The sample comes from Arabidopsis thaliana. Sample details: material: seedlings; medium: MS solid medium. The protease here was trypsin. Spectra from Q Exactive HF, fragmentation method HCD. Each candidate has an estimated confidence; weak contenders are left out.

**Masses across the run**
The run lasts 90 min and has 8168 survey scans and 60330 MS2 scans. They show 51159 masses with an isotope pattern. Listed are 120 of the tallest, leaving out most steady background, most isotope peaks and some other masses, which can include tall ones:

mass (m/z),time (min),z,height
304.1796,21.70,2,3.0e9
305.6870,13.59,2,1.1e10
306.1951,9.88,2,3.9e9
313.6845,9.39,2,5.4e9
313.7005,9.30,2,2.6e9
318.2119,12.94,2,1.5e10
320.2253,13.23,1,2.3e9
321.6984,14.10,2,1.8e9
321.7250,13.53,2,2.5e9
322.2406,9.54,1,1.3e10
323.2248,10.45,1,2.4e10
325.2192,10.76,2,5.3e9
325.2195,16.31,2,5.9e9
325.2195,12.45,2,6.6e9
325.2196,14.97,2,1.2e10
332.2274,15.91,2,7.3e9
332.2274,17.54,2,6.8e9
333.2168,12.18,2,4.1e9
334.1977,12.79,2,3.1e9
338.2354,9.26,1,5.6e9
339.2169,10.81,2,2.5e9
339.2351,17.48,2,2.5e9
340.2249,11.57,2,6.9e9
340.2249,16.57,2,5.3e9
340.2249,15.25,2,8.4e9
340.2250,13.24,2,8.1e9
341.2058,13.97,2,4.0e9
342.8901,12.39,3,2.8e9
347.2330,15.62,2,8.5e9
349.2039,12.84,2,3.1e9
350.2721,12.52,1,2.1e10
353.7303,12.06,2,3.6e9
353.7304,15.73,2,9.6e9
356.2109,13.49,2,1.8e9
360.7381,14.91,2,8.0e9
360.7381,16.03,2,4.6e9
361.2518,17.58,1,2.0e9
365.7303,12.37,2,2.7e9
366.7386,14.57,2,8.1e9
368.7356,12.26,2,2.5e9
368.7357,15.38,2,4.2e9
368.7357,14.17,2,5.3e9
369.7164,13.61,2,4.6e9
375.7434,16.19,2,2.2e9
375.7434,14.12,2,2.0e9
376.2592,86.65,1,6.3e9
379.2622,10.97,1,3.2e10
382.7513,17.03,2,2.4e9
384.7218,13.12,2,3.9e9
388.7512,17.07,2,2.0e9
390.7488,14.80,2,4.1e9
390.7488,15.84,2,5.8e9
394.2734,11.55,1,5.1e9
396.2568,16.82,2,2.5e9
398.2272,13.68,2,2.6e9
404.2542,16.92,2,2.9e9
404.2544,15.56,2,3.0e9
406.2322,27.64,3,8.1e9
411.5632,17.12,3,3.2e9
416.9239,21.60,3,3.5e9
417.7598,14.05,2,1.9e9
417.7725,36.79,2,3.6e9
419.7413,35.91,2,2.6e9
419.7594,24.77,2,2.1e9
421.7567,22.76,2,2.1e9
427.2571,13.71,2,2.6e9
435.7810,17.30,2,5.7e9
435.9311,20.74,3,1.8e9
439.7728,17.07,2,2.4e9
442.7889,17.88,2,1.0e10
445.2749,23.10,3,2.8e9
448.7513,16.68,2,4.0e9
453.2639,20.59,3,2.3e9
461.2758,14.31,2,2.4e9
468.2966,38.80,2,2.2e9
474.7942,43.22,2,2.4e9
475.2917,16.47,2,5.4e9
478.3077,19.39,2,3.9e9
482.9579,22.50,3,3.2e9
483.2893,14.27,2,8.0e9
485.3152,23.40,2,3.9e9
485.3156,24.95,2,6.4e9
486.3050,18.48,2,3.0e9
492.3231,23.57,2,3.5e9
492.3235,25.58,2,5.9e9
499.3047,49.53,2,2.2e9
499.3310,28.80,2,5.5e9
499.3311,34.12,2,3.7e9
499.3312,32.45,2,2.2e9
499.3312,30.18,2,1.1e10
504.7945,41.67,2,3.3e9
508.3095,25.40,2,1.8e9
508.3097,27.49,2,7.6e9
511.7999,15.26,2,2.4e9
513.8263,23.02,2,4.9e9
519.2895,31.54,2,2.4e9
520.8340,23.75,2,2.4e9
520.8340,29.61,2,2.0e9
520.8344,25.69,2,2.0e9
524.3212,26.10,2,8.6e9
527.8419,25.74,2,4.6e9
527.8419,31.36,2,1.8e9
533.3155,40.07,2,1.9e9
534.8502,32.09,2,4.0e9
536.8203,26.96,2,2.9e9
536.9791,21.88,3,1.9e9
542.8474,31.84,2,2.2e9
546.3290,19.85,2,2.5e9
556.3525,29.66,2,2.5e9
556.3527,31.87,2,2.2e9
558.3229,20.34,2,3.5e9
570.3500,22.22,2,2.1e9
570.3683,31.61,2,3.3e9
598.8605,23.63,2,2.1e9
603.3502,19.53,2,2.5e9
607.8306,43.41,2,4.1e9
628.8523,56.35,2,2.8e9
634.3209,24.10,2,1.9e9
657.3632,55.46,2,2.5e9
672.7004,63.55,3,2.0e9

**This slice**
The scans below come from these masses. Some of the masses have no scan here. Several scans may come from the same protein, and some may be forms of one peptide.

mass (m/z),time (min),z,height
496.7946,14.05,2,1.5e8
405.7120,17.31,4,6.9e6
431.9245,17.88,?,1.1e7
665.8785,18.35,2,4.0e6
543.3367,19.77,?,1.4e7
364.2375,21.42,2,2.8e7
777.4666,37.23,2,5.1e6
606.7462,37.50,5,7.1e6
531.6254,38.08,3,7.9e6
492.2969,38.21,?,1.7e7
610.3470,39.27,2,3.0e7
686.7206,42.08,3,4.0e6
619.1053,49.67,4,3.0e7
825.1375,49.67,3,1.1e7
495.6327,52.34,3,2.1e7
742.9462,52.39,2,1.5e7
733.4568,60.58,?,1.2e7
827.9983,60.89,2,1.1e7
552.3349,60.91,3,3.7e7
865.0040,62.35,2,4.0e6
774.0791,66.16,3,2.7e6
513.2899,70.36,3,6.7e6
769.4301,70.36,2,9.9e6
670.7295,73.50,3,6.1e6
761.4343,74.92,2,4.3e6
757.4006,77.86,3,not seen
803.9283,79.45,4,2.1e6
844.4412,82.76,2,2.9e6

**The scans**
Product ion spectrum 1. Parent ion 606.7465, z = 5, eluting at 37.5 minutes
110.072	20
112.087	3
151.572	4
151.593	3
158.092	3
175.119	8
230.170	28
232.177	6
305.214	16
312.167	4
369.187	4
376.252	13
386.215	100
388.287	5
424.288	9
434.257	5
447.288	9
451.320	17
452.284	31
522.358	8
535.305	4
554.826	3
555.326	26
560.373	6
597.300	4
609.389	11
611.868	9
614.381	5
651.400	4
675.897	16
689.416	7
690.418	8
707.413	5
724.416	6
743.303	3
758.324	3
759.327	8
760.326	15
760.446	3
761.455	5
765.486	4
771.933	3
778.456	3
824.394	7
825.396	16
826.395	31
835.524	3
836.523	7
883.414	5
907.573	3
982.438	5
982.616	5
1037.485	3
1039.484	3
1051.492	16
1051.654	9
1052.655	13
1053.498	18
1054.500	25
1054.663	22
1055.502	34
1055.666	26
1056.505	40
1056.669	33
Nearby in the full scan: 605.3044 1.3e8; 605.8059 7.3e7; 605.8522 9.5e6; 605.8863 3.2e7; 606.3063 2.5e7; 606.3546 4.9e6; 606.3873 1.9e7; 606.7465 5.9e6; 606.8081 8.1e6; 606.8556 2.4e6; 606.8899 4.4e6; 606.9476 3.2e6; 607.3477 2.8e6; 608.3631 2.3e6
Labelled peaks: y1 +K(tmtpro) 451.320 | y3 +GT 609.389 | y4 +N(deam) 724.416 | y6 2+ +K(tmtpro)A 614.381 | y8 2+ +AD 707.413 | y9 2+ +E 771.933 | b1 +(tmtpro)-A 376.252 | b5 2+ 555.326 | b6 2+ +I 611.868 | b7 2+ +Q 675.897 | b3-H2O 2+ 424.288 | imm(H) 110.072 | cleaved tag 305.214
Candidate: (tmtpro)-AGK(tmtpro)EDIQHEADK(tmtpro)AN(deam)GTK(tmtpro) (secure, 99%)
Protein: DEK domain-containing chromatin-associated protein 3 (DEK3, Q9SUA1)

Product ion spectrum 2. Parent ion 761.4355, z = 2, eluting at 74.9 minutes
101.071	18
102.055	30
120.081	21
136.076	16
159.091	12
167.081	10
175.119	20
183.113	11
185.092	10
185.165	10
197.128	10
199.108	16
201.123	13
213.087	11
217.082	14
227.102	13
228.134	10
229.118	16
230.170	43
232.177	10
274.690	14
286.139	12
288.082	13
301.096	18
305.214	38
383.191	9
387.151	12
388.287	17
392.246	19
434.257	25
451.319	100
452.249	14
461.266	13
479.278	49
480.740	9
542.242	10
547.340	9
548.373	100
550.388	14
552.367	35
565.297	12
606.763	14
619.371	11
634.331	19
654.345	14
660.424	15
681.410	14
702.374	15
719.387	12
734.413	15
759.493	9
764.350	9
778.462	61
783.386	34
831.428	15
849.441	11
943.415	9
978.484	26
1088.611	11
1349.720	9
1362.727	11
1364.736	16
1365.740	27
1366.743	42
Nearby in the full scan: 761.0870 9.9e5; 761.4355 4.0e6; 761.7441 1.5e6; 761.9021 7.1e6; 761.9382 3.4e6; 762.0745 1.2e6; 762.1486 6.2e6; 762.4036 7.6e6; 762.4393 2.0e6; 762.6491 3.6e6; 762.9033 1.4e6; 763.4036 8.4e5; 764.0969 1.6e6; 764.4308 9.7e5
Labelled peaks: y1 +R 175.119 | y6 634.331 | y10 1088.611 | b1 +(tmtpro)-E 434.257 | b2 +I 547.340 | b3 +L 660.424 | b4 +V 759.493 | imm(E) 102.055 | cleaved tag 305.214
Candidate: (tmtpro)-EILVETGLMGR (probable, 90%)
Protein: Polyribonucleotide nucleotidyltransferase 1, chloroplastic (PNP1, Q8GZQ3)

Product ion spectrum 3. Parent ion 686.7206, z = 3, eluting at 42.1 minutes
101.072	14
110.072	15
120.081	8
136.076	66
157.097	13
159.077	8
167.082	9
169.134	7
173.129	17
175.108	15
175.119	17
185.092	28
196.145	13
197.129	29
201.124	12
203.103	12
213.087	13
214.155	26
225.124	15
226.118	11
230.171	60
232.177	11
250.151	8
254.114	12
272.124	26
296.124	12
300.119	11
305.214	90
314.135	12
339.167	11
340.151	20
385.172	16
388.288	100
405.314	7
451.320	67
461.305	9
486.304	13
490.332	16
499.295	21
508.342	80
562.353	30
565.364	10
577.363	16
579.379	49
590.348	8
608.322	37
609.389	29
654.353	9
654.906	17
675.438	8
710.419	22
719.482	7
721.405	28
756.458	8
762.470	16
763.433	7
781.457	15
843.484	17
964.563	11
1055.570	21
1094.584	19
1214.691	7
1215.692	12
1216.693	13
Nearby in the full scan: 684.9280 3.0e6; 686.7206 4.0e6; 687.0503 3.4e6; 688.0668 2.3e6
Labelled peaks: y1 +K(tmtpro) 451.320 | y2 +G 508.342 | y3 +A 579.379 | y4 +M 710.419 | y5 +A 781.457 | y8 +PSE 1094.584 | b2 +TT 203.103 | b6 964.563 | y2-H2O 490.332 | y3-NH3 562.353 | b2-H2O 185.092 | b3-H2O 272.124 | a2 175.108 | int(PSE-H2O) 296.124 | int(PSE) 314.135 | int(PSEA) 385.172 | int(LEK(tmtpro)) 675.438 | int(SLEK(tmtpro)) 762.470 | cleaved tag 305.214
Candidate: TTSLEK(tmtpro)PSEAMAGK(tmtpro) (secure, 99%)
Protein: DEK domain-containing chromatin-associated protein 3 (DEK3, Q9SUA1)

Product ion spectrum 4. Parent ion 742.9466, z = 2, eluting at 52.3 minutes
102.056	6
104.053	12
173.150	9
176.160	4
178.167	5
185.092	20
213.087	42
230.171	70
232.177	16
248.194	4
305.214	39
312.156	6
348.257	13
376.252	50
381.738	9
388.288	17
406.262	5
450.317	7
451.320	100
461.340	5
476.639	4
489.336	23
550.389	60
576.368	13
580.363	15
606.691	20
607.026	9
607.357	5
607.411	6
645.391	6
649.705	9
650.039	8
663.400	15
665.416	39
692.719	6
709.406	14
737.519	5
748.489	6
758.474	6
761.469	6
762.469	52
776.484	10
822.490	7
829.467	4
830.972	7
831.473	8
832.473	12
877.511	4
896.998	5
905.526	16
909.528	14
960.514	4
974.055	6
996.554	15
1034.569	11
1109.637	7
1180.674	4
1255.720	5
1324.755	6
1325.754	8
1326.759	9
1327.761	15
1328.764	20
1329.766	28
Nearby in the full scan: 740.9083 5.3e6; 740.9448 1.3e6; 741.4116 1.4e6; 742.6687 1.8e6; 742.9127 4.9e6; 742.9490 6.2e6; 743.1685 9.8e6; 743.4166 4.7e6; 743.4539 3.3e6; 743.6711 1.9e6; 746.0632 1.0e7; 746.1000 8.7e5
Labelled peaks: y1 +K(tmtpro) 451.320 | y2 +E 580.363 | y3 +E 709.406 | y4 +L 822.490 | y5 +S 909.528 | y6 +S 996.554 | y7 +I 1109.637 | b1 +(tmtpro)-A 376.252 | b2 +I 489.336 | b3 +S 576.368 | b4 +S 663.400 | b5 +L 776.484 | b6 +E 905.526 | b7 +E 1034.569 | b4-H2O 645.391 | b5-H2O 758.474 | a1 348.257 | a2 461.340 | a5 748.489 | imm(E) 102.056 | cleaved tag 305.214
Candidate: (tmtpro)-AISSLEEK(tmtpro) (secure, 99%)
Protein: Polyribonucleotide nucleotidyltransferase 1, chloroplastic (PNP1, Q8GZQ3)

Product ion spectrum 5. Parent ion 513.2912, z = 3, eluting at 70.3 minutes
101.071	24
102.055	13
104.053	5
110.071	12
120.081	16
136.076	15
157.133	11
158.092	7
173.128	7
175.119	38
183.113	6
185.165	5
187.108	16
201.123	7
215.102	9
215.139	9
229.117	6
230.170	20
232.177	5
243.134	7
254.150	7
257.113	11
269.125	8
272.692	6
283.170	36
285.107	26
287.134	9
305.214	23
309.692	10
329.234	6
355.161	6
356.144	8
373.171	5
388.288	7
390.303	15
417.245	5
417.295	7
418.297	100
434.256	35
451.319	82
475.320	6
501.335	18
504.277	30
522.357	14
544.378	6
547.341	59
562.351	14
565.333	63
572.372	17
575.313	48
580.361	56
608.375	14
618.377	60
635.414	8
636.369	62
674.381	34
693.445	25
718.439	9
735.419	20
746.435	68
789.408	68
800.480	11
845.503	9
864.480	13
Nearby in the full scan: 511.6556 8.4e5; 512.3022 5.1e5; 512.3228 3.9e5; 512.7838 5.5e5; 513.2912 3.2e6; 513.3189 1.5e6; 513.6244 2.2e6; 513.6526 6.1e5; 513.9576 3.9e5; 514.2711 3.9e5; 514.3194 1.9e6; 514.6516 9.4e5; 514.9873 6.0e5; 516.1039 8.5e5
Labelled peaks: y1 +R 175.119 | y3 +LE 417.245 | y4 +S 504.277 | y5 +A 575.313 | y6 +V 674.381 | y7 +D 789.408 | b1 +(tmtpro)-I 418.297 | b2 +M(ox) 565.333 | b3 +A 636.369 | b5 +ID 864.480 | y1-NH3 158.092 | y2-NH3 287.134 | b2-CH4SO 501.335 | b3-CH4SO 572.372 | b5-CH4SO 800.480 | a1 390.303 | a3 608.375 | int(DVAS) 373.171 | imm(E) 102.055 | imm(M) 104.053 | cleaved tag 305.214
Candidate: (tmtpro)-IM(ox)AIDVASLER (secure, 99%)
Protein: Polyribonucleotide nucleotidyltransferase 1, chloroplastic (PNP1, Q8GZQ3)

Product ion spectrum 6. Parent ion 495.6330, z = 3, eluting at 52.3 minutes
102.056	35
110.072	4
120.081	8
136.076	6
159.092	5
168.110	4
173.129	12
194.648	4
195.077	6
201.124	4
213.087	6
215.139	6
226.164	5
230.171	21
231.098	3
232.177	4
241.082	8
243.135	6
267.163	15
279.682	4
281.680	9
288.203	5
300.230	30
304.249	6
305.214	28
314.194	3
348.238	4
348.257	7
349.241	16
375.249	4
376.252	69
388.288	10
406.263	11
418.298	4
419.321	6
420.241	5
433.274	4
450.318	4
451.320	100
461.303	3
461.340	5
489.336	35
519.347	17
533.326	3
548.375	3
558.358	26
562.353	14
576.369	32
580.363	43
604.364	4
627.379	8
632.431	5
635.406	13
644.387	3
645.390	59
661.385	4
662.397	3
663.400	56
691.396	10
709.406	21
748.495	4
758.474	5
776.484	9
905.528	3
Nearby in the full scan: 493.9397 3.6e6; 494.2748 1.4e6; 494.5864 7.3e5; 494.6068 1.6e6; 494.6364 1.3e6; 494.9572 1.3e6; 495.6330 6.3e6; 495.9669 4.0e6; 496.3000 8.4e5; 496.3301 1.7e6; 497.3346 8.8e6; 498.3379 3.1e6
The same neutral mass as scan 4, at another charge and at about the same time. Shared peaks include scan 4's b2, b3, b4, b5, b6, y1, y2 and y3.
Labelled peaks: y1 +K(tmtpro) 451.320 | y1 2+ 226.164 | y2 +E 580.363 | y3 +E 709.406 | b1 +(tmtpro)-A 376.252 | b2 +I 489.336 | b3 +S 576.369 | b4 +S 663.400 | b5 +L 776.484 | b6 +E 905.528 | y2-H2O 562.353 | y2-H2O 2+ 281.680 | y3-H2O 691.396 | b3-H2O 558.358 | b4-H2O 645.390 | b5-H2O 758.474 | a1 348.257 | a2 461.340 | a3 548.375 | a4 635.406 | a5 748.495 | int(IS-CO) 173.129 | int(IS) 201.124 | int(LE-CO) 215.139 | int(LE) 243.135 | imm(E) 102.056 | cleaved tag 305.214
Candidate: (tmtpro)-AISSLEEK(tmtpro) (secure, 99%)
Protein: Polyribonucleotide nucleotidyltransferase 1, chloroplastic (PNP1, Q8GZQ3)

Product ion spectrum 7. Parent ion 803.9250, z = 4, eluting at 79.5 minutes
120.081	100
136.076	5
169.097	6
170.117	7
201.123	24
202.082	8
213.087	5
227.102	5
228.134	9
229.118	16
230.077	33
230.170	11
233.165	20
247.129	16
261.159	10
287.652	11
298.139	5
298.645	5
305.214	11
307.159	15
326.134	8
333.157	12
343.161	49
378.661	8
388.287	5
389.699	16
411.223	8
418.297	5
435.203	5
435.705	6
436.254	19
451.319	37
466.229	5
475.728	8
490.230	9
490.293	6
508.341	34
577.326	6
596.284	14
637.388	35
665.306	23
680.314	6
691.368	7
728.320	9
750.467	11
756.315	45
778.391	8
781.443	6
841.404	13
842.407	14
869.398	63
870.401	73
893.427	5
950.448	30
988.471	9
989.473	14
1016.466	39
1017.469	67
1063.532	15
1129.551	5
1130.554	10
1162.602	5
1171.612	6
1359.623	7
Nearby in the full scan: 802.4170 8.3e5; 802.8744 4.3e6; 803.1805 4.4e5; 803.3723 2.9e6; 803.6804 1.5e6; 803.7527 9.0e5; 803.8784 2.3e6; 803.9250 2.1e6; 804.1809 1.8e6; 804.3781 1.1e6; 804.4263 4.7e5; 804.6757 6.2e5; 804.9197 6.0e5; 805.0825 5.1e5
Labelled peaks: y1 +K(tmtpro) 451.319 | y2 +G 508.341 | y3 +E 637.388 | y4 +L 750.467 | b2 +(tmtpro)-NA 490.293 | b3 +S 577.326 | b4 +N 691.368 | b6 +SD 893.427 | b7 +G 950.448 | b8 +L 1063.532 | b9 +V 1162.602 | cleaved tag 305.214
Candidate: (tmtpro)-NASNSDGLVGSAQ(deam)GVSDSGLLDLLEGK(tmtpro) (uncertain, 50%) or (tmtpro)-NASNSDGLVGSAQGVSDSGLLDLLEGK(tmtpro) with an M+1 precursor (outside chance, 35%)
Protein: Nuclear pore complex protein NUP155 (NUP155, F4HXV6)

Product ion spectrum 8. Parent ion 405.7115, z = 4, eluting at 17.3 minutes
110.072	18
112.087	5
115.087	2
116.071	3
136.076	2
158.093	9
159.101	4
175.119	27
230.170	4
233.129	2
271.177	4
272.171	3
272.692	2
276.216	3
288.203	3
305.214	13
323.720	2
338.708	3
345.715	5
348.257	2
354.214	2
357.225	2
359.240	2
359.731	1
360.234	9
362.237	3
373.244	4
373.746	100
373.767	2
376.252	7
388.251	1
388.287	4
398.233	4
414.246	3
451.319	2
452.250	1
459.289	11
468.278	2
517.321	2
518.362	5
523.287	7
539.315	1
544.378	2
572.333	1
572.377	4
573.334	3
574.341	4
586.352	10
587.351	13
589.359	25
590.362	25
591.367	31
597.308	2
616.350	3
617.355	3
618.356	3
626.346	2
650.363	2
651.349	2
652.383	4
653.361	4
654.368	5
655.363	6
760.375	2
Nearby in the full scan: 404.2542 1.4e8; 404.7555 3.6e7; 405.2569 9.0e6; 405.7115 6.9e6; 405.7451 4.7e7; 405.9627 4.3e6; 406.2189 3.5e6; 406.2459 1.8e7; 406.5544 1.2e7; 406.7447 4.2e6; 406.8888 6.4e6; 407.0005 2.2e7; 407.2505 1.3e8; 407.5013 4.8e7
Labelled peaks: y1 +R 175.119 | y2 +P 272.171 | y5 +STH 597.308 | y6 +Y 760.375 | b1 +(tmtpro)-Y 468.278 | b2 +A 539.315 | b3 +S 626.346 | y1-NH3 158.093 | imm(H) 110.072 | imm(R-NH3) 112.087 | imm(Y) 136.076 | cleaved tag 305.214
Candidate: (tmtpro)-YASHPYSTHPR (secure, 99%)
Protein: Nuclear pore complex protein NUP155 (NUP155, F4HXV6)

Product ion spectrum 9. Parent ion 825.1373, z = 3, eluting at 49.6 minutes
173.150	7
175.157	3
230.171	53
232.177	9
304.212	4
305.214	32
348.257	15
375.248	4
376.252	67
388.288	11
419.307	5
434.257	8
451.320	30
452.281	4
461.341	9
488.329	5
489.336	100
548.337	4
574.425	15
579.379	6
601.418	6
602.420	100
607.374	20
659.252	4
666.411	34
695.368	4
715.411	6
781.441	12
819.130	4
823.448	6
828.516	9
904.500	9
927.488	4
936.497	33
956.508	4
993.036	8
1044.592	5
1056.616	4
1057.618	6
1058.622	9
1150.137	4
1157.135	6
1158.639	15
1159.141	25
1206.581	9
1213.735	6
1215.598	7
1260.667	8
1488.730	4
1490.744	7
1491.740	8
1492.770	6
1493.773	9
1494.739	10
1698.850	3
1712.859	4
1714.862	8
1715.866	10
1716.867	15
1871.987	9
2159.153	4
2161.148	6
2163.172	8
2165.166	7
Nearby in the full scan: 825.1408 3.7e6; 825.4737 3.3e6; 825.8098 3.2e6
Labelled peaks: y1 +K(tmtpro) 451.320 | y2 +Q 579.379 | y3 +S 666.411 | y4 +D 781.441 | y5 +K(tmtpro) 1213.735 | y5 2+ 607.374 | y7 2+ +TD 715.411 | y9 2+ +SE 823.448 | y11 +PE 1871.987 | y11 2+ 936.497 | y12 2+ +L 993.036 | b1 +(tmtpro)-A 376.252 | b2 +L 489.336 | b3 +L 602.420 | b5 +PE 828.516 | b7 +SE 1044.592 | b9 +TD 1260.667 | b11 2+ +K(tmtpro)D 904.500 | y11-H2O 2+ 927.488 | a1 348.257 | a2 461.341 | a3 574.425 | prec-H2O 3+ 819.130 | int(DK(tmtpro)) 548.337 | int(PESETD) 659.252 | cleaved tag 305.214
Candidate: (tmtpro)-ALLPESETDK(tmtpro)DSQK(tmtpro) (secure, 99%)
Protein: Polyribonucleotide nucleotidyltransferase 1, chloroplastic (PNP1, Q8GZQ3)

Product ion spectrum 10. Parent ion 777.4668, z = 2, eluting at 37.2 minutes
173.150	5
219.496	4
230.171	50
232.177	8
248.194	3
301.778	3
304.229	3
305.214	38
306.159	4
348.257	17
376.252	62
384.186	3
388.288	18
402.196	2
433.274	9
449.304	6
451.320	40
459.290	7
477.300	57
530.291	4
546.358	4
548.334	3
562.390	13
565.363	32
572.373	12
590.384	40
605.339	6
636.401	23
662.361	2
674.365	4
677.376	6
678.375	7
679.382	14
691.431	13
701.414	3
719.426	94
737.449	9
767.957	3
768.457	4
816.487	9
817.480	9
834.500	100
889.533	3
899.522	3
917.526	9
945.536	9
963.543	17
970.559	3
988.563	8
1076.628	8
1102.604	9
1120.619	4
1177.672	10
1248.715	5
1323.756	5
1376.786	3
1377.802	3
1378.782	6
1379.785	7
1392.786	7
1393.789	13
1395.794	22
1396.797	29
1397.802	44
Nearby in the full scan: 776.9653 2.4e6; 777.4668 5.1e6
Labelled peaks: y1 +K(tmtpro) 451.320 | y2 +N 565.363 | y3 +A 636.401 | y4 +T 737.449 | y5 +P 834.500 | y6 +E 963.543 | y7 +I 1076.628 | y8 +T 1177.672 | b1 +(tmtpro)-A 376.252 | b2 +T 477.300 | b3 +I 590.384 | b4 +E 719.426 | b6 +PT 917.526 | b7 +A 988.563 | b8 +N 1102.604 | y2-NH3 548.334 | y5-NH3 817.480 | y6-H2O 945.536 | b2-H2O 459.290 | b3-H2O 572.373 | b4-H2O 701.414 | b6-H2O 899.522 | b7-H2O 970.559 | a1 348.257 | a2 449.304 | a3 562.390 | a4 691.431 | a6 889.533 | prec-H2O 2+ 767.957 | prec-NH3 2+ 768.457 | int(PTAN) 384.186 | cleaved tag 305.214
Candidate: (tmtpro)-ATIEPTANK(tmtpro) with an M+1 precursor (secure, 99%)
Protein: DEK domain-containing chromatin-associated protein 3 (DEK3, Q9SUA1)

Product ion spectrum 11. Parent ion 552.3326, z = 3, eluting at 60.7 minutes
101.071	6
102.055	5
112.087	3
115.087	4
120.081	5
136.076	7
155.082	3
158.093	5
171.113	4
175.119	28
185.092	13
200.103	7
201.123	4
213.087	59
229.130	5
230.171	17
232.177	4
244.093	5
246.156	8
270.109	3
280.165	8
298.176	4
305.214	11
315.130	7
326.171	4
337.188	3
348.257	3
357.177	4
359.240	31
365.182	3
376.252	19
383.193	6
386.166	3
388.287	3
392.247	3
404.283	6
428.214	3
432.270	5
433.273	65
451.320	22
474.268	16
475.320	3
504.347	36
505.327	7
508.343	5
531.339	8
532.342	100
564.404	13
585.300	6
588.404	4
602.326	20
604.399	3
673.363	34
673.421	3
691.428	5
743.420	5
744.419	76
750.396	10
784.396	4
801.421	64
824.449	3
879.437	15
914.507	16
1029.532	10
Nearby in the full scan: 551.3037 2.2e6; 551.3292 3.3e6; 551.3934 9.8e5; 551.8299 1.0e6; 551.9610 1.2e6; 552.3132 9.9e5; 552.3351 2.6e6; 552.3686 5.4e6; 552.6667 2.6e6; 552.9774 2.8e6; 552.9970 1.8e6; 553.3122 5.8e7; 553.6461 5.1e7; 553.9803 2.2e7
Labelled peaks: y1 +K(tmtpro) 451.320 | y2 +L 564.404 | b1 +(tmtpro)-V 404.283 | b5 750.396 | b6 +E 879.437 | imm(E) 102.055 | cleaved tag 305.214
Candidate: (tmtpro)-VSSGDELVLK(tmtpro) (probable, 90%)
Protein: Polyribonucleotide nucleotidyltransferase 1, chloroplastic (PNP1, Q8GZQ3)
Likely interfering peptide: (tmtpro)-AGVPDLGAAQDLAR [z=3] - y1 175.119 | y2 246.156 | y3 359.240 | b2 433.273 | y4 474.268 | b3 532.342 | y5 602.326 | y6 673.363 | b5 744.419 | y8 801.421 | y9 914.507 | y10 1029.532

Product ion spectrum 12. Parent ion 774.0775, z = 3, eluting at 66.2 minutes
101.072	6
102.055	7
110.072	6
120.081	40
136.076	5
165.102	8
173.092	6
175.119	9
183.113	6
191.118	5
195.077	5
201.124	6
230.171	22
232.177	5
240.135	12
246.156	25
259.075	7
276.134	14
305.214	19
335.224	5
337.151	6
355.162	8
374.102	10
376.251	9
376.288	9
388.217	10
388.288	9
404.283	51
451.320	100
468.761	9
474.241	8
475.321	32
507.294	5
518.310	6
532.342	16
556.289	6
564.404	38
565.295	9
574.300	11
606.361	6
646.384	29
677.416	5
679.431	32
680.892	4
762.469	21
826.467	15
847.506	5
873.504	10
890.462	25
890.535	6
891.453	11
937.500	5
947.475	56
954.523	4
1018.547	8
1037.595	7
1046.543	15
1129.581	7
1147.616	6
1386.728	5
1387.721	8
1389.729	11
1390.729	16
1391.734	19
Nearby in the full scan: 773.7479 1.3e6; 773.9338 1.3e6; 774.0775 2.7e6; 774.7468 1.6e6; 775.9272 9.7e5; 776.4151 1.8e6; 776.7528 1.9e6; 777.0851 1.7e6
Labelled peaks: y1 +K(tmtpro) 451.320 | y2 +I 564.404 | y3 +D 679.431 | y4 +M(ox) 826.467 | y5 +Q 954.523 | b1 +(tmtpro)-V 404.283 | b2 +A 475.321 | b3 +G 532.342 | b4 +N 646.384 | b6 +ED 890.462 | b7 +G 947.475 | b8 +V 1046.543 | y4-CH4SO 762.469 | y5-NH3 937.500 | y5-H2O 2+ 468.761 | y6-CH4SO 1037.595 | b9-H2O 1129.581 | a1 376.288 | a8 1018.547 | int(TA) 173.092 | int(VT-H2O) 183.113 | int(VT) 201.124 | int(FQ) 276.134 | imm(Q) 101.072 | imm(E) 102.055 | imm(F) 120.081 | cleaved tag 305.214
Candidate: (tmtpro)-VAGNEDGVTAFQM(ox)DIK(tmtpro) with an M+1 precursor (secure, 99%)
Protein: Polyribonucleotide nucleotidyltransferase 1, chloroplastic (PNP1, Q8GZQ3)

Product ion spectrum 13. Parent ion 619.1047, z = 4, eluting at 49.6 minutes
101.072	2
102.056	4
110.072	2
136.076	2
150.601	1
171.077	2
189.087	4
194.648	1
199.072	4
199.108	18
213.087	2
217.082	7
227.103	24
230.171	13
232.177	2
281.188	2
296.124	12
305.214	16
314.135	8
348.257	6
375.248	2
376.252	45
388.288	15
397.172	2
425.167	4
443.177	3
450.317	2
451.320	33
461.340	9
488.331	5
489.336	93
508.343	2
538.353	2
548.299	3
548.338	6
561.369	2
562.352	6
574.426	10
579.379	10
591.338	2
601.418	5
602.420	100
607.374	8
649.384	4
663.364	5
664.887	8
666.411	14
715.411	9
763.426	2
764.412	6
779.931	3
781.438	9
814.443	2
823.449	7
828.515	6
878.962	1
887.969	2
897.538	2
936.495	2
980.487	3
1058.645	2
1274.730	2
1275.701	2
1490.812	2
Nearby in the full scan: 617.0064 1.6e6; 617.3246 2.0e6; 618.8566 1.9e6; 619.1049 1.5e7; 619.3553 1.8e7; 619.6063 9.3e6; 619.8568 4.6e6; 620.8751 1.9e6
The same neutral mass as scan 9, in a different charge state and at about the same time. Recurring here: scan 9's y1, y2, y3, y4, y5 2+, y7 2+, y9 2+ and y11 2+.
Labelled peaks: y1 +K(tmtpro) 451.320 | y2 +Q 579.379 | y3 +S 666.411 | y4 +D 781.438 | y5 2+ +K(tmtpro) 607.374 | y6 2+ +D 664.887 | y7 2+ +T 715.411 | y8 2+ +E 779.931 | y9 2+ +S 823.449 | y10 2+ +E 887.969 | y11 2+ +P 936.495 | b1 +(tmtpro)-A 376.252 | b2 +L 489.336 | b3 +L 602.420 | b5 +PE 828.515 | y2-H2O 561.369 | y2-NH3 562.352 | y3-NH3 649.384 | y4-H2O 763.426 | y4-NH3 764.412 | y9-H2O 2+ 814.443 | y10-H2O 2+ 878.962 | b6-H2O 897.538 | a1 348.257 | a2 461.340 | a3 574.426 | int(ES-CO) 189.087 | int(ES-H2O) 199.072 | int(PE-CO) 199.108 | int(ES) 217.082 | int(PE) 227.103 | int(PES-H2O) 296.124 | int(PES) 314.135 | int(PESE) 443.177 | int(DK(tmtpro)) 548.338 | int(DK(tmtpro)D) 663.364 | imm(Q) 101.072 | imm(E) 102.056 | cleaved tag 305.214
Candidate: (tmtpro)-ALLPESETDK(tmtpro)DSQK(tmtpro) (secure, 99%)
Protein: Polyribonucleotide nucleotidyltransferase 1, chloroplastic (PNP1, Q8GZQ3)

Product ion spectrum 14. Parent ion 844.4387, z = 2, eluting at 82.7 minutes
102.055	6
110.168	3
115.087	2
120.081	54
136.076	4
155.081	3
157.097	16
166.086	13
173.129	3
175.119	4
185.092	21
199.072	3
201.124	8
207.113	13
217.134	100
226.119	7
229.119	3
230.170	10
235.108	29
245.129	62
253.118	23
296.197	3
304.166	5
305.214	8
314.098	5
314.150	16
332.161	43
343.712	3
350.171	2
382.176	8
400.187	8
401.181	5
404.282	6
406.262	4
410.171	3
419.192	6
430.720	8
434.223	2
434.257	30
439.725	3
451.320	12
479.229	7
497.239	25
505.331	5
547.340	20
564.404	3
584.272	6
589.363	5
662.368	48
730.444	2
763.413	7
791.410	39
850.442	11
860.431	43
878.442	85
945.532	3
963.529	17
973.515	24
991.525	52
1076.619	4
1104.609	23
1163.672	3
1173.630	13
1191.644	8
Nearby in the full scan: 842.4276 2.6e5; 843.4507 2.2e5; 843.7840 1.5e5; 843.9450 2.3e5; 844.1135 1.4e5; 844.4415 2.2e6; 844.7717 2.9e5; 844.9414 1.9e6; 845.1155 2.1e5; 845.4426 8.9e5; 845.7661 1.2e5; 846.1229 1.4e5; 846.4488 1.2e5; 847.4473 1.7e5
Labelled peaks: y1 +F 166.086 | y2 +S 253.118 | y3 +F 400.187 | y4 +P 497.239 | y5 +S 584.272 | b1 +(tmtpro)-E 434.257 | b2 +L 547.340 | b3 +D 662.368 | b4 +E 791.410 | b5 +S 878.442 | b6 +L 991.525 | b7 +L 1104.609 | b8 +S 1191.644 | y2-H2O 235.108 | y3-H2O 382.176 | y4-H2O 479.229 | b5-H2O 860.431 | b6-H2O 973.515 | b8-H2O 1173.630 | a1 406.262 | a4 763.413 | a5 850.442 | a6 963.529 | a7 1076.619 | int(SP-CO) 157.097 | int(SL-CO) 173.129 | int(SP) 185.092 | int(SL) 201.124 | int(PF-CO) 217.134 | int(LD) 229.119 | int(PF) 245.129 | int(SPF-H2O) 314.150 | int(SPF) 332.161 | int(SPFS) 419.192 | imm(E) 102.055 | imm(F) 120.081 | cleaved tag 305.214
Candidate: (tmtpro)-ELDESLLSPFSF (secure, 99%)
Protein: Nuclear pore complex protein NUP155 (NUP155, F4HXV6)

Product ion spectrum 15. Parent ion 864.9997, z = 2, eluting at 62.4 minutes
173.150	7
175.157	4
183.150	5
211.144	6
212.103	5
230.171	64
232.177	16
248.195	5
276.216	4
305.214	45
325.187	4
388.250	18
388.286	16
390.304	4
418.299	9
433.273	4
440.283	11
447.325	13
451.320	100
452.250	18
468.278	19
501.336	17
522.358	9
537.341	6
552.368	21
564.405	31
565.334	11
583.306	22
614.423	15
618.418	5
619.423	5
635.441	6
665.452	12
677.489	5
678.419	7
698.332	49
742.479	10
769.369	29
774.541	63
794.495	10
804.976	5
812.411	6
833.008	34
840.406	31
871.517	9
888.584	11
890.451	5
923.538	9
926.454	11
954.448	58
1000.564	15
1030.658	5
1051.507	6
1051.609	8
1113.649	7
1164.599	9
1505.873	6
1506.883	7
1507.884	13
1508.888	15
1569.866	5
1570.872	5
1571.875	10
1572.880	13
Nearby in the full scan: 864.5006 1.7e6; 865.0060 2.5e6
Labelled peaks: y1 +K(tmtpro) 451.320 | y2 +T 552.368 | y3 +L 665.452 | y4 +E 794.495 | y5 +E 923.538 | b1 +(tmtpro)-M(ox) 452.250 | b2 +I 565.334 | b3 +I 678.419 | b2-CH4SO 501.336 | b3-CH4SO 614.423 | b4-CH4SO 742.479 | b5-CH4SO 871.517 | b6-CH4SO 1000.564 | b7-CH4SO 1113.649 | a2 537.341 | prec-CH4SO 2+ 833.008 | cleaved tag 305.214
Candidate: (tmtpro)-M(ox)IIQEELTK(tmtpro) (probable, 90%)
Protein: DEK domain-containing chromatin-associated protein 3 (DEK3, Q9SUA1)
Likely interfering peptide: (tmtpro)-YDDAANPLLK(tmtpro) [z=2] - y2 564.405 | b2 583.306 | y3 677.489 | b3 698.332 | b4 769.369 | y4 774.541 | b5 840.406 | y5 888.584 | b6 954.448 | y7 1030.658 | b7 1051.507

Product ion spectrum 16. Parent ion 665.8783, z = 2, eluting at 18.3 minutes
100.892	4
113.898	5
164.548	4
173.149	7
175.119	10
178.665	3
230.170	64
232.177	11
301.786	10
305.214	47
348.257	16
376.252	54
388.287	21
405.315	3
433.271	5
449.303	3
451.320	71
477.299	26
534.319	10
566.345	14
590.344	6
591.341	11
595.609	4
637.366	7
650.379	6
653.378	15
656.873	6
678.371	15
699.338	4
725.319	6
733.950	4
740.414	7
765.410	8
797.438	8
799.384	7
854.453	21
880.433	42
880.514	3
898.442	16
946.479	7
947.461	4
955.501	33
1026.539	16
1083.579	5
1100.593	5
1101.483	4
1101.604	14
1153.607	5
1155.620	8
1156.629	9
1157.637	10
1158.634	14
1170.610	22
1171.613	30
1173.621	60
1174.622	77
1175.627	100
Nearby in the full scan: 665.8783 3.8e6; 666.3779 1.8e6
Labelled peaks: y1 +K(tmtpro) 451.320 | y2 +D 566.345 | y3 +S 653.378 | y4 +S 740.414 | y5 +G 797.438 | y6 +G 854.453 | y7 +T 955.501 | b1 +(tmtpro)-A 376.252 | b2 +T 477.299 | b3 +G 534.319 | b4 +G 591.341 | b5 +S 678.371 | b6 +S 765.410 | b7 +D 880.433 | a1 348.257 | a2 449.303 | a5 650.379 | prec-H2O 2+ 656.873 | cleaved tag 305.214
Candidate: (tmtpro)-ATGGSSDK(tmtpro) (secure, 99%)
Protein: Polyribonucleotide nucleotidyltransferase 1, chloroplastic (PNP1, Q8GZQ3)

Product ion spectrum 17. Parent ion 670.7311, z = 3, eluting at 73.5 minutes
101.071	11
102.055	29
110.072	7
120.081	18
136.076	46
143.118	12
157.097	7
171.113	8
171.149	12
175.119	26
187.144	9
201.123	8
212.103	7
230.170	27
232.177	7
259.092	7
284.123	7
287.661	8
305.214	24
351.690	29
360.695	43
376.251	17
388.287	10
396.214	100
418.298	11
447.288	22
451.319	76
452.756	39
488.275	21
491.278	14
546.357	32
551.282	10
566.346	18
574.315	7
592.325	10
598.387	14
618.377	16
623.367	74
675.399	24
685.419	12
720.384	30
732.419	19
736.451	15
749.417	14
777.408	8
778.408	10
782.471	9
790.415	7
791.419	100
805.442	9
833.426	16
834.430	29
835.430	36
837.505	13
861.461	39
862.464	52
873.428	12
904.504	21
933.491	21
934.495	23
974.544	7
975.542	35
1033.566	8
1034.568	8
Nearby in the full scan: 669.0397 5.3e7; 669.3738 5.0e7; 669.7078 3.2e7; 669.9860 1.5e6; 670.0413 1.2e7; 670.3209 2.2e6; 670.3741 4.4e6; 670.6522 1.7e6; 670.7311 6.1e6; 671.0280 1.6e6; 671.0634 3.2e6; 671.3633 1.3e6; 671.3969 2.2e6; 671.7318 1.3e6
Labelled peaks: y1 +K(tmtpro) 451.319 | y2 +D 566.346 | y3 +G 623.367 | y4 +L 736.451 | y5 +T 837.505 | b2 +(tmtpro)-GE 491.278 | b3 +T 592.325 | b4 +Q 720.384 | b5 +A 791.419 | b6 +L 904.504 | b7 +A 975.542 | b3-H2O 574.315 | imm(Q) 101.071 | imm(E) 102.055 | cleaved tag 305.214
Candidate: (tmtpro)-GETQALAVVTLGDK(tmtpro) (secure, 99%)
Protein: Polyribonucleotide nucleotidyltransferase 1, chloroplastic (PNP1, Q8GZQ3)

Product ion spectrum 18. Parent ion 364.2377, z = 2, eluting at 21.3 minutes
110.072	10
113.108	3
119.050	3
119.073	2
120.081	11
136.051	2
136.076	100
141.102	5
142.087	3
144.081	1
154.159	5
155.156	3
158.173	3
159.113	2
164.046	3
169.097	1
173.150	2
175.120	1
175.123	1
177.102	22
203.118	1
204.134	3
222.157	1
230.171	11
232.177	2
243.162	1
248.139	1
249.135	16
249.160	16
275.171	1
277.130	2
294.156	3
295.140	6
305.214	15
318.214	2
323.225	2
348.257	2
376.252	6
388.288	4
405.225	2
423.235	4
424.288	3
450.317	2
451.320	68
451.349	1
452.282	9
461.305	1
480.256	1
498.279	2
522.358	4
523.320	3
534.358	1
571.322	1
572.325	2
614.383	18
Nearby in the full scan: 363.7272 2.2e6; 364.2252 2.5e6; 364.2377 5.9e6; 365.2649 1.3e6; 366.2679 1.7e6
Labelled peaks: -
Candidate: no peptide assigned

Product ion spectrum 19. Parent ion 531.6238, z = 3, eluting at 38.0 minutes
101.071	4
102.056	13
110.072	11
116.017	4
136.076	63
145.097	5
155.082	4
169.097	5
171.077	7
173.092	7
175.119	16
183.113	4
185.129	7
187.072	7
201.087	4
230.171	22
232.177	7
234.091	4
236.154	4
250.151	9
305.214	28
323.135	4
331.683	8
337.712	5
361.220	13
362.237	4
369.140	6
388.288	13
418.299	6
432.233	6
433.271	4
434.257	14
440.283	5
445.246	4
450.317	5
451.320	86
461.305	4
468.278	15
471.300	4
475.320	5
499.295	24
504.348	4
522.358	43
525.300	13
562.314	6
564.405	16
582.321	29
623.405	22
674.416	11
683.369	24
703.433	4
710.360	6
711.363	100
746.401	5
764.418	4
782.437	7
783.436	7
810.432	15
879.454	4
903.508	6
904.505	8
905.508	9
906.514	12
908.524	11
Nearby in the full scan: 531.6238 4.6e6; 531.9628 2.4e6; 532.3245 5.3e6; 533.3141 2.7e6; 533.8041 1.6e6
Labelled peaks: y1 +K(tmtpro) 451.320 | y2 +A 522.358 | y3 +T 623.405 | y4 +C(cam) 783.436 | b1 +(tmtpro)-Y 468.278 | b2 +G 525.300 | b3 +G 582.321 | b4 +E 711.363 | b5 +V 810.432 | y2-H2O 504.348 | a1 440.283 | a4 683.369 | a5 782.437 | int(TA-CO) 145.097 | int(TA-H2O) 155.082 | int(TA) 173.092 | int(GE) 187.072 | imm(E) 102.056 | imm(Y) 136.076 | cleaved tag 305.214
Candidate: (tmtpro)-YGGEVC(cam)TAK(tmtpro) (secure, 99%)
Protein: Proline-rich extensin-like family protein (AXX17_At2g40630, A0A178VNN8)

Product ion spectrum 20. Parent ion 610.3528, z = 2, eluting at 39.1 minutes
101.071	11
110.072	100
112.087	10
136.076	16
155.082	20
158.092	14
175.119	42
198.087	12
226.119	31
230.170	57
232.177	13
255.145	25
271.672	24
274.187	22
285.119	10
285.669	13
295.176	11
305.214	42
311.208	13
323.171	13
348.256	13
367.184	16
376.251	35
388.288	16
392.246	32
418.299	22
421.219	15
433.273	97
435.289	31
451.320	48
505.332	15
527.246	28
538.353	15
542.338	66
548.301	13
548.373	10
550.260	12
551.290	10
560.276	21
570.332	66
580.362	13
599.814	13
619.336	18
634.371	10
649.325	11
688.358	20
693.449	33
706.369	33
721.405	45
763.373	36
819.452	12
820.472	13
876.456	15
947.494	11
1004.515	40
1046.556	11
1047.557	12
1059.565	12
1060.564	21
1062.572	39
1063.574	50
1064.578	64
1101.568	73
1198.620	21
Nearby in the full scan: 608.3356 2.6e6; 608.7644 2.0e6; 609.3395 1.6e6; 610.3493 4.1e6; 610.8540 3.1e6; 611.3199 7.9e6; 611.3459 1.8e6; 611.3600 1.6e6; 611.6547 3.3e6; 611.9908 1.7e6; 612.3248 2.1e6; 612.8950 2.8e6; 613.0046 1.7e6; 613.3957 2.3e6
Labelled peaks: y1 +R 175.119 | y5 560.276 | b1 +(tmtpro)-L 418.299 | y1-NH3 158.092 | y2-NH3 255.145 | imm(R-NH3) 112.087 | cleaved tag 305.214
Candidate: (tmtpro)-LLESNSPR (probable, 90%)
Protein: Nuclear pore complex protein NUP155 (NUP155, F4HXV6)

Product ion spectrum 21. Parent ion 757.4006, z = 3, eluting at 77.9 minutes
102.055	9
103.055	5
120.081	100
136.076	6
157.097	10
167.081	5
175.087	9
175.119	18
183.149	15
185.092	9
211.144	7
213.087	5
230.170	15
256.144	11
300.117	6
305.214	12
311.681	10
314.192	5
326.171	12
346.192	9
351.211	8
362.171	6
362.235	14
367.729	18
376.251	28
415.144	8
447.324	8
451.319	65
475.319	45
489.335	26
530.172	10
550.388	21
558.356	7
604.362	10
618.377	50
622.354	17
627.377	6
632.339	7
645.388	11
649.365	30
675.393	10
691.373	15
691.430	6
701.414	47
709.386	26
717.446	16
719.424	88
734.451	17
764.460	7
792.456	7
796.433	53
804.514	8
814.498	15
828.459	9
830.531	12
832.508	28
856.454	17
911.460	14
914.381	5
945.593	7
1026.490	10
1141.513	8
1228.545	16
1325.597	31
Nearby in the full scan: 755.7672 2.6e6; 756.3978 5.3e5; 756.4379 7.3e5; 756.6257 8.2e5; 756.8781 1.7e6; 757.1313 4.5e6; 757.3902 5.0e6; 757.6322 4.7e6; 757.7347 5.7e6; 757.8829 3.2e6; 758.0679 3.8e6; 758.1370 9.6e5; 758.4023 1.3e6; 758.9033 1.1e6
Labelled peaks: y1 +R 175.119 | y5 649.365 | y6 +F 796.433 | y7 +D 911.460 | y8 +D 1026.490 | y9 +D 1141.513 | y10 +S 1228.545 | y11 +P 1325.597 | b1 +(tmtpro)-A 376.251 | b2 +L 489.335 | b3 +E 618.377 | b4 +T 719.424 | b5 +I 832.508 | b6 +L 945.593 | y5-NH3 632.339 | b4-H2O 701.414 | b5-H2O 814.498 | a4 691.430 | a5 804.514 | int(PS-CO) 157.097 | int(PS-H2O) 167.081 | int(LP-CO) 183.149 | int(PS) 185.092 | int(LP) 211.144 | int(PSD) 300.117 | int(PYT) 362.171 | int(PSDD) 415.144 | int(PSDDD) 530.172 | imm(E) 102.055 | imm(F) 120.081 | imm(Y) 136.076 | cleaved tag 305.214
Candidate: (tmtpro)-ALETILPSDDDFPYTIR (secure, 99%)
Protein: Polyribonucleotide nucleotidyltransferase 1, chloroplastic (PNP1, Q8GZQ3)

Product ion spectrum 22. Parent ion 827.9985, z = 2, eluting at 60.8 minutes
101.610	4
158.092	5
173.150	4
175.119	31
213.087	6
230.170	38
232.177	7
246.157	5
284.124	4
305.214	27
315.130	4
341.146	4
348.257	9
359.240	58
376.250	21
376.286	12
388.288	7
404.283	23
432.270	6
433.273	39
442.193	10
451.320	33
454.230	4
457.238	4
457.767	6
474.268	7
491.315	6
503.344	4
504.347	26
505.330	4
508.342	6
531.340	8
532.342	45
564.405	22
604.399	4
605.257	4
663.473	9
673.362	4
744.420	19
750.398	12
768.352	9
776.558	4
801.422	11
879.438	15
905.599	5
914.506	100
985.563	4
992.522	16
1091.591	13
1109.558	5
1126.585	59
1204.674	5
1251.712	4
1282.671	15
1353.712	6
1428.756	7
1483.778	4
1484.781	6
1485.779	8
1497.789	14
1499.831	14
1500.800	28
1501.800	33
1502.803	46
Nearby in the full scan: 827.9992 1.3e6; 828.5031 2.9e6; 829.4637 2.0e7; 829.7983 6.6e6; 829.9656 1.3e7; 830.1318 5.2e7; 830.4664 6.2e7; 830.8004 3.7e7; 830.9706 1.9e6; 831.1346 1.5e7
The same neutral mass as scan 11, at another charge and at about the same time. Recurring here: scan 11's b1, b5, b6, y1 and y2.
Labelled peaks: y1 +K(tmtpro) 451.320 | y2 +L 564.405 | y3 +V 663.473 | y4 +L 776.558 | y5 +E 905.599 | y9 1251.712 | b1 +(tmtpro)-V 404.283 | b2 +S 491.315 | b5 +SGD 750.398 | b6 +E 879.438 | b7 +L 992.522 | b8 +V 1091.591 | b9 +L 1204.674 | a1 376.286 | cleaved tag 305.214
Candidate: (tmtpro)-VSSGDELVLK(tmtpro) (secure, 99%)
Protein: Polyribonucleotide nucleotidyltransferase 1, chloroplastic (PNP1, Q8GZQ3)

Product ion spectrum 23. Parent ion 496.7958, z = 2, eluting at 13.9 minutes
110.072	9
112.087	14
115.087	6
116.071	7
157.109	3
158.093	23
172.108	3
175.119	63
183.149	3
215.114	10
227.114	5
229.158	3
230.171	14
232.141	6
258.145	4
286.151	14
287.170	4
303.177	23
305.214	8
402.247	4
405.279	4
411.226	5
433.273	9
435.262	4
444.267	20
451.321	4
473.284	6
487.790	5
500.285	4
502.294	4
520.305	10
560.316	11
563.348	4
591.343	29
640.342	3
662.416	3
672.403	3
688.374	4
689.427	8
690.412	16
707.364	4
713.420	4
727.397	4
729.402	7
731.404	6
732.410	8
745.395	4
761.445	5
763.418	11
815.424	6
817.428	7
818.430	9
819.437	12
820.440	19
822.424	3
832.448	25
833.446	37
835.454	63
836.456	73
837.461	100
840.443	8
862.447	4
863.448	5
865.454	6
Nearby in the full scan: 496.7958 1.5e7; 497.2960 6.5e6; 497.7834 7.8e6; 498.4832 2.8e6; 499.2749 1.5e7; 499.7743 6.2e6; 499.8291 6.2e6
Labelled peaks: y1 +R 175.119 | y2 +G 232.141 | y3 +A 303.177 | y4 +V 402.247 | y5 +A 473.284 | y6 +S 560.316 | b1 +(tmtpro)-Q 433.273 | b2 +S 520.305 | b3 +A 591.343 | b4 +V 690.412 | b5 +A 761.445 | y1-H2O 157.109 | y1-NH3 158.093 | y2-NH3 215.114 | y3-NH3 286.151 | b2-H2O 502.294 | b4-H2O 672.403 | a1 405.279 | a3 563.348 | a4 662.416 | prec-H2O 2+ 487.790 | int(SAV) 258.145 | imm(R-NH3) 112.087 | cleaved tag 305.214
Candidate: (tmtpro)-QSAVAGR (probable, 95%)
Protein: Nuclear pore complex protein NUP155 (NUP155, F4HXV6)

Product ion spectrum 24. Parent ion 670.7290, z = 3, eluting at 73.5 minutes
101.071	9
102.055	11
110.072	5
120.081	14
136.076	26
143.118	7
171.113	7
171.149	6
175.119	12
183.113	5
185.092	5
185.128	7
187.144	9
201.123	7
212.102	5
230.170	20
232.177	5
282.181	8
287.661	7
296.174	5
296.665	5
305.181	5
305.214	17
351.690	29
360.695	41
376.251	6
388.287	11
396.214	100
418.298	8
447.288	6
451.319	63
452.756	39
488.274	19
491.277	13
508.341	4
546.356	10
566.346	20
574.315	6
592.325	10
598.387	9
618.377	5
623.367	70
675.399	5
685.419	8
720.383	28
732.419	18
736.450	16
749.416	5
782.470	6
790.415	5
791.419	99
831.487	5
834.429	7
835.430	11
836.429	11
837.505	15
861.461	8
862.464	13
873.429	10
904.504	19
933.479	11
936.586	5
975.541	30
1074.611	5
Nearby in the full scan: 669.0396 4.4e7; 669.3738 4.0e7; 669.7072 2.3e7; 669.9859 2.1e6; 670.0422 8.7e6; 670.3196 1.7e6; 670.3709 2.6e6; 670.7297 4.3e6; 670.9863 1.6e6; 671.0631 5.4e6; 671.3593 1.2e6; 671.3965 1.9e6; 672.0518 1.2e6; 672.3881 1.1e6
The same precursor as scan 17 and at about the same time. The peaks in common include scan 17's b5, b6, b7, y1, y2, y3, y4 and y5.
Labelled peaks: y1 +K(tmtpro) 451.319 | y2 +D 566.346 | y3 +G 623.367 | y4 +L 736.450 | y5 +T 837.505 | b2 +(tmtpro)-GE 491.277 | b3 +T 592.325 | b4 +Q 720.383 | b5 +A 791.419 | b6 +L 904.504 | b7 +A 975.541 | b8 +V 1074.611 | b3-H2O 574.315 | imm(Q) 101.071 | imm(E) 102.055 | cleaved tag 305.214
Candidate: (tmtpro)-GETQALAVVTLGDK(tmtpro) (secure, 99%)
Protein: Polyribonucleotide nucleotidyltransferase 1, chloroplastic (PNP1, Q8GZQ3)

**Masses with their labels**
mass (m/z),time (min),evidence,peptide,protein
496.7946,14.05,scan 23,(tmtpro)-QSAVAGR,NUP155
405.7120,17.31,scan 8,(tmtpro)-YASHPYSTHPR,NUP155
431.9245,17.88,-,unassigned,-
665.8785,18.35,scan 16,(tmtpro)-ATGGSSDK(tmtpro),PNP1
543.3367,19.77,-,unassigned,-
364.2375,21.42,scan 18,unassigned,-
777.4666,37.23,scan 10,(tmtpro)-ATIEPTANK(tmtpro) with an M+1 precursor,DEK3
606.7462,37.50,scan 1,(tmtpro)-AGK(tmtpro)EDIQHEADK(tmtpro)AN(deam)GTK(tmtpro),DEK3
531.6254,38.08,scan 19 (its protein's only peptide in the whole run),(tmtpro)-YGGEVC(cam)TAK(tmtpro),Proline-rich extensin-like family protein (A0A178VNN8) (rests on one peptide)
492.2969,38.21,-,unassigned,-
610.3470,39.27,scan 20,(tmtpro)-LLESNSPR,NUP155
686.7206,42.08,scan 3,TTSLEK(tmtpro)PSEAMAGK(tmtpro),DEK3
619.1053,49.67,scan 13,(tmtpro)-ALLPESETDK(tmtpro)DSQK(tmtpro),PNP1
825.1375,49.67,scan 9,(tmtpro)-ALLPESETDK(tmtpro)DSQK(tmtpro),PNP1
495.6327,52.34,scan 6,(tmtpro)-AISSLEEK(tmtpro),PNP1
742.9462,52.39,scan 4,(tmtpro)-AISSLEEK(tmtpro),PNP1
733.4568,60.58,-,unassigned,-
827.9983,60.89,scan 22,(tmtpro)-VSSGDELVLK(tmtpro),PNP1
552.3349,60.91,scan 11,(tmtpro)-VSSGDELVLK(tmtpro),PNP1
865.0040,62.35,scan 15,(tmtpro)-M(ox)IIQEELTK(tmtpro),DEK3
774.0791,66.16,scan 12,(tmtpro)-VAGNEDGVTAFQM(ox)DIK(tmtpro) with an M+1 precursor,PNP1
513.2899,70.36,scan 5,(tmtpro)-IM(ox)AIDVASLER,PNP1
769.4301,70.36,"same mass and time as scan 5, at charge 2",(tmtpro)-IM(ox)AIDVASLER,PNP1
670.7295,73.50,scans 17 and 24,(tmtpro)-GETQALAVVTLGDK(tmtpro),PNP1
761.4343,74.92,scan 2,(tmtpro)-EILVETGLMGR,PNP1
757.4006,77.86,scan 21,(tmtpro)-ALETILPSDDDFPYTIR,PNP1
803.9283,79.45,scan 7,(tmtpro)-NASNSDGLVGSAQ(deam)GVSDSGLLDLLEGK(tmtpro) (uncertain),NUP155
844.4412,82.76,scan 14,(tmtpro)-ELDESLLSPFSF,NUP155

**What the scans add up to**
- Scans 1, 3, 10 and 15: 4 peptides of DEK domain-containing chromatin-associated protein 3 (DEK3, Q9SUA1). These scans cover residues 7-29, 158-174 and 724-732 of its 763 residues.
- Scans 2, 4, 5, 6, 9, 11, 12, 13, 16, 17, 21, 22 and 24: 9 peptides of Polyribonucleotide nucleotidyltransferase 1, chloroplastic (PNP1, Q8GZQ3). These scans cover residues 98-108, 352-359, 478-491, 543-559, 634-649, 737-747, 832-845, 878-887 and 894-901 of its 922 residues.
- Scans 7, 8, 14, 20 and 23: 5 peptides of Nuclear pore complex protein NUP155 (NUP155, F4HXV6). These scans cover residues 42-52, 310-316, 558-565, 1141-1167 and 1453-1464 of its 1464 residues.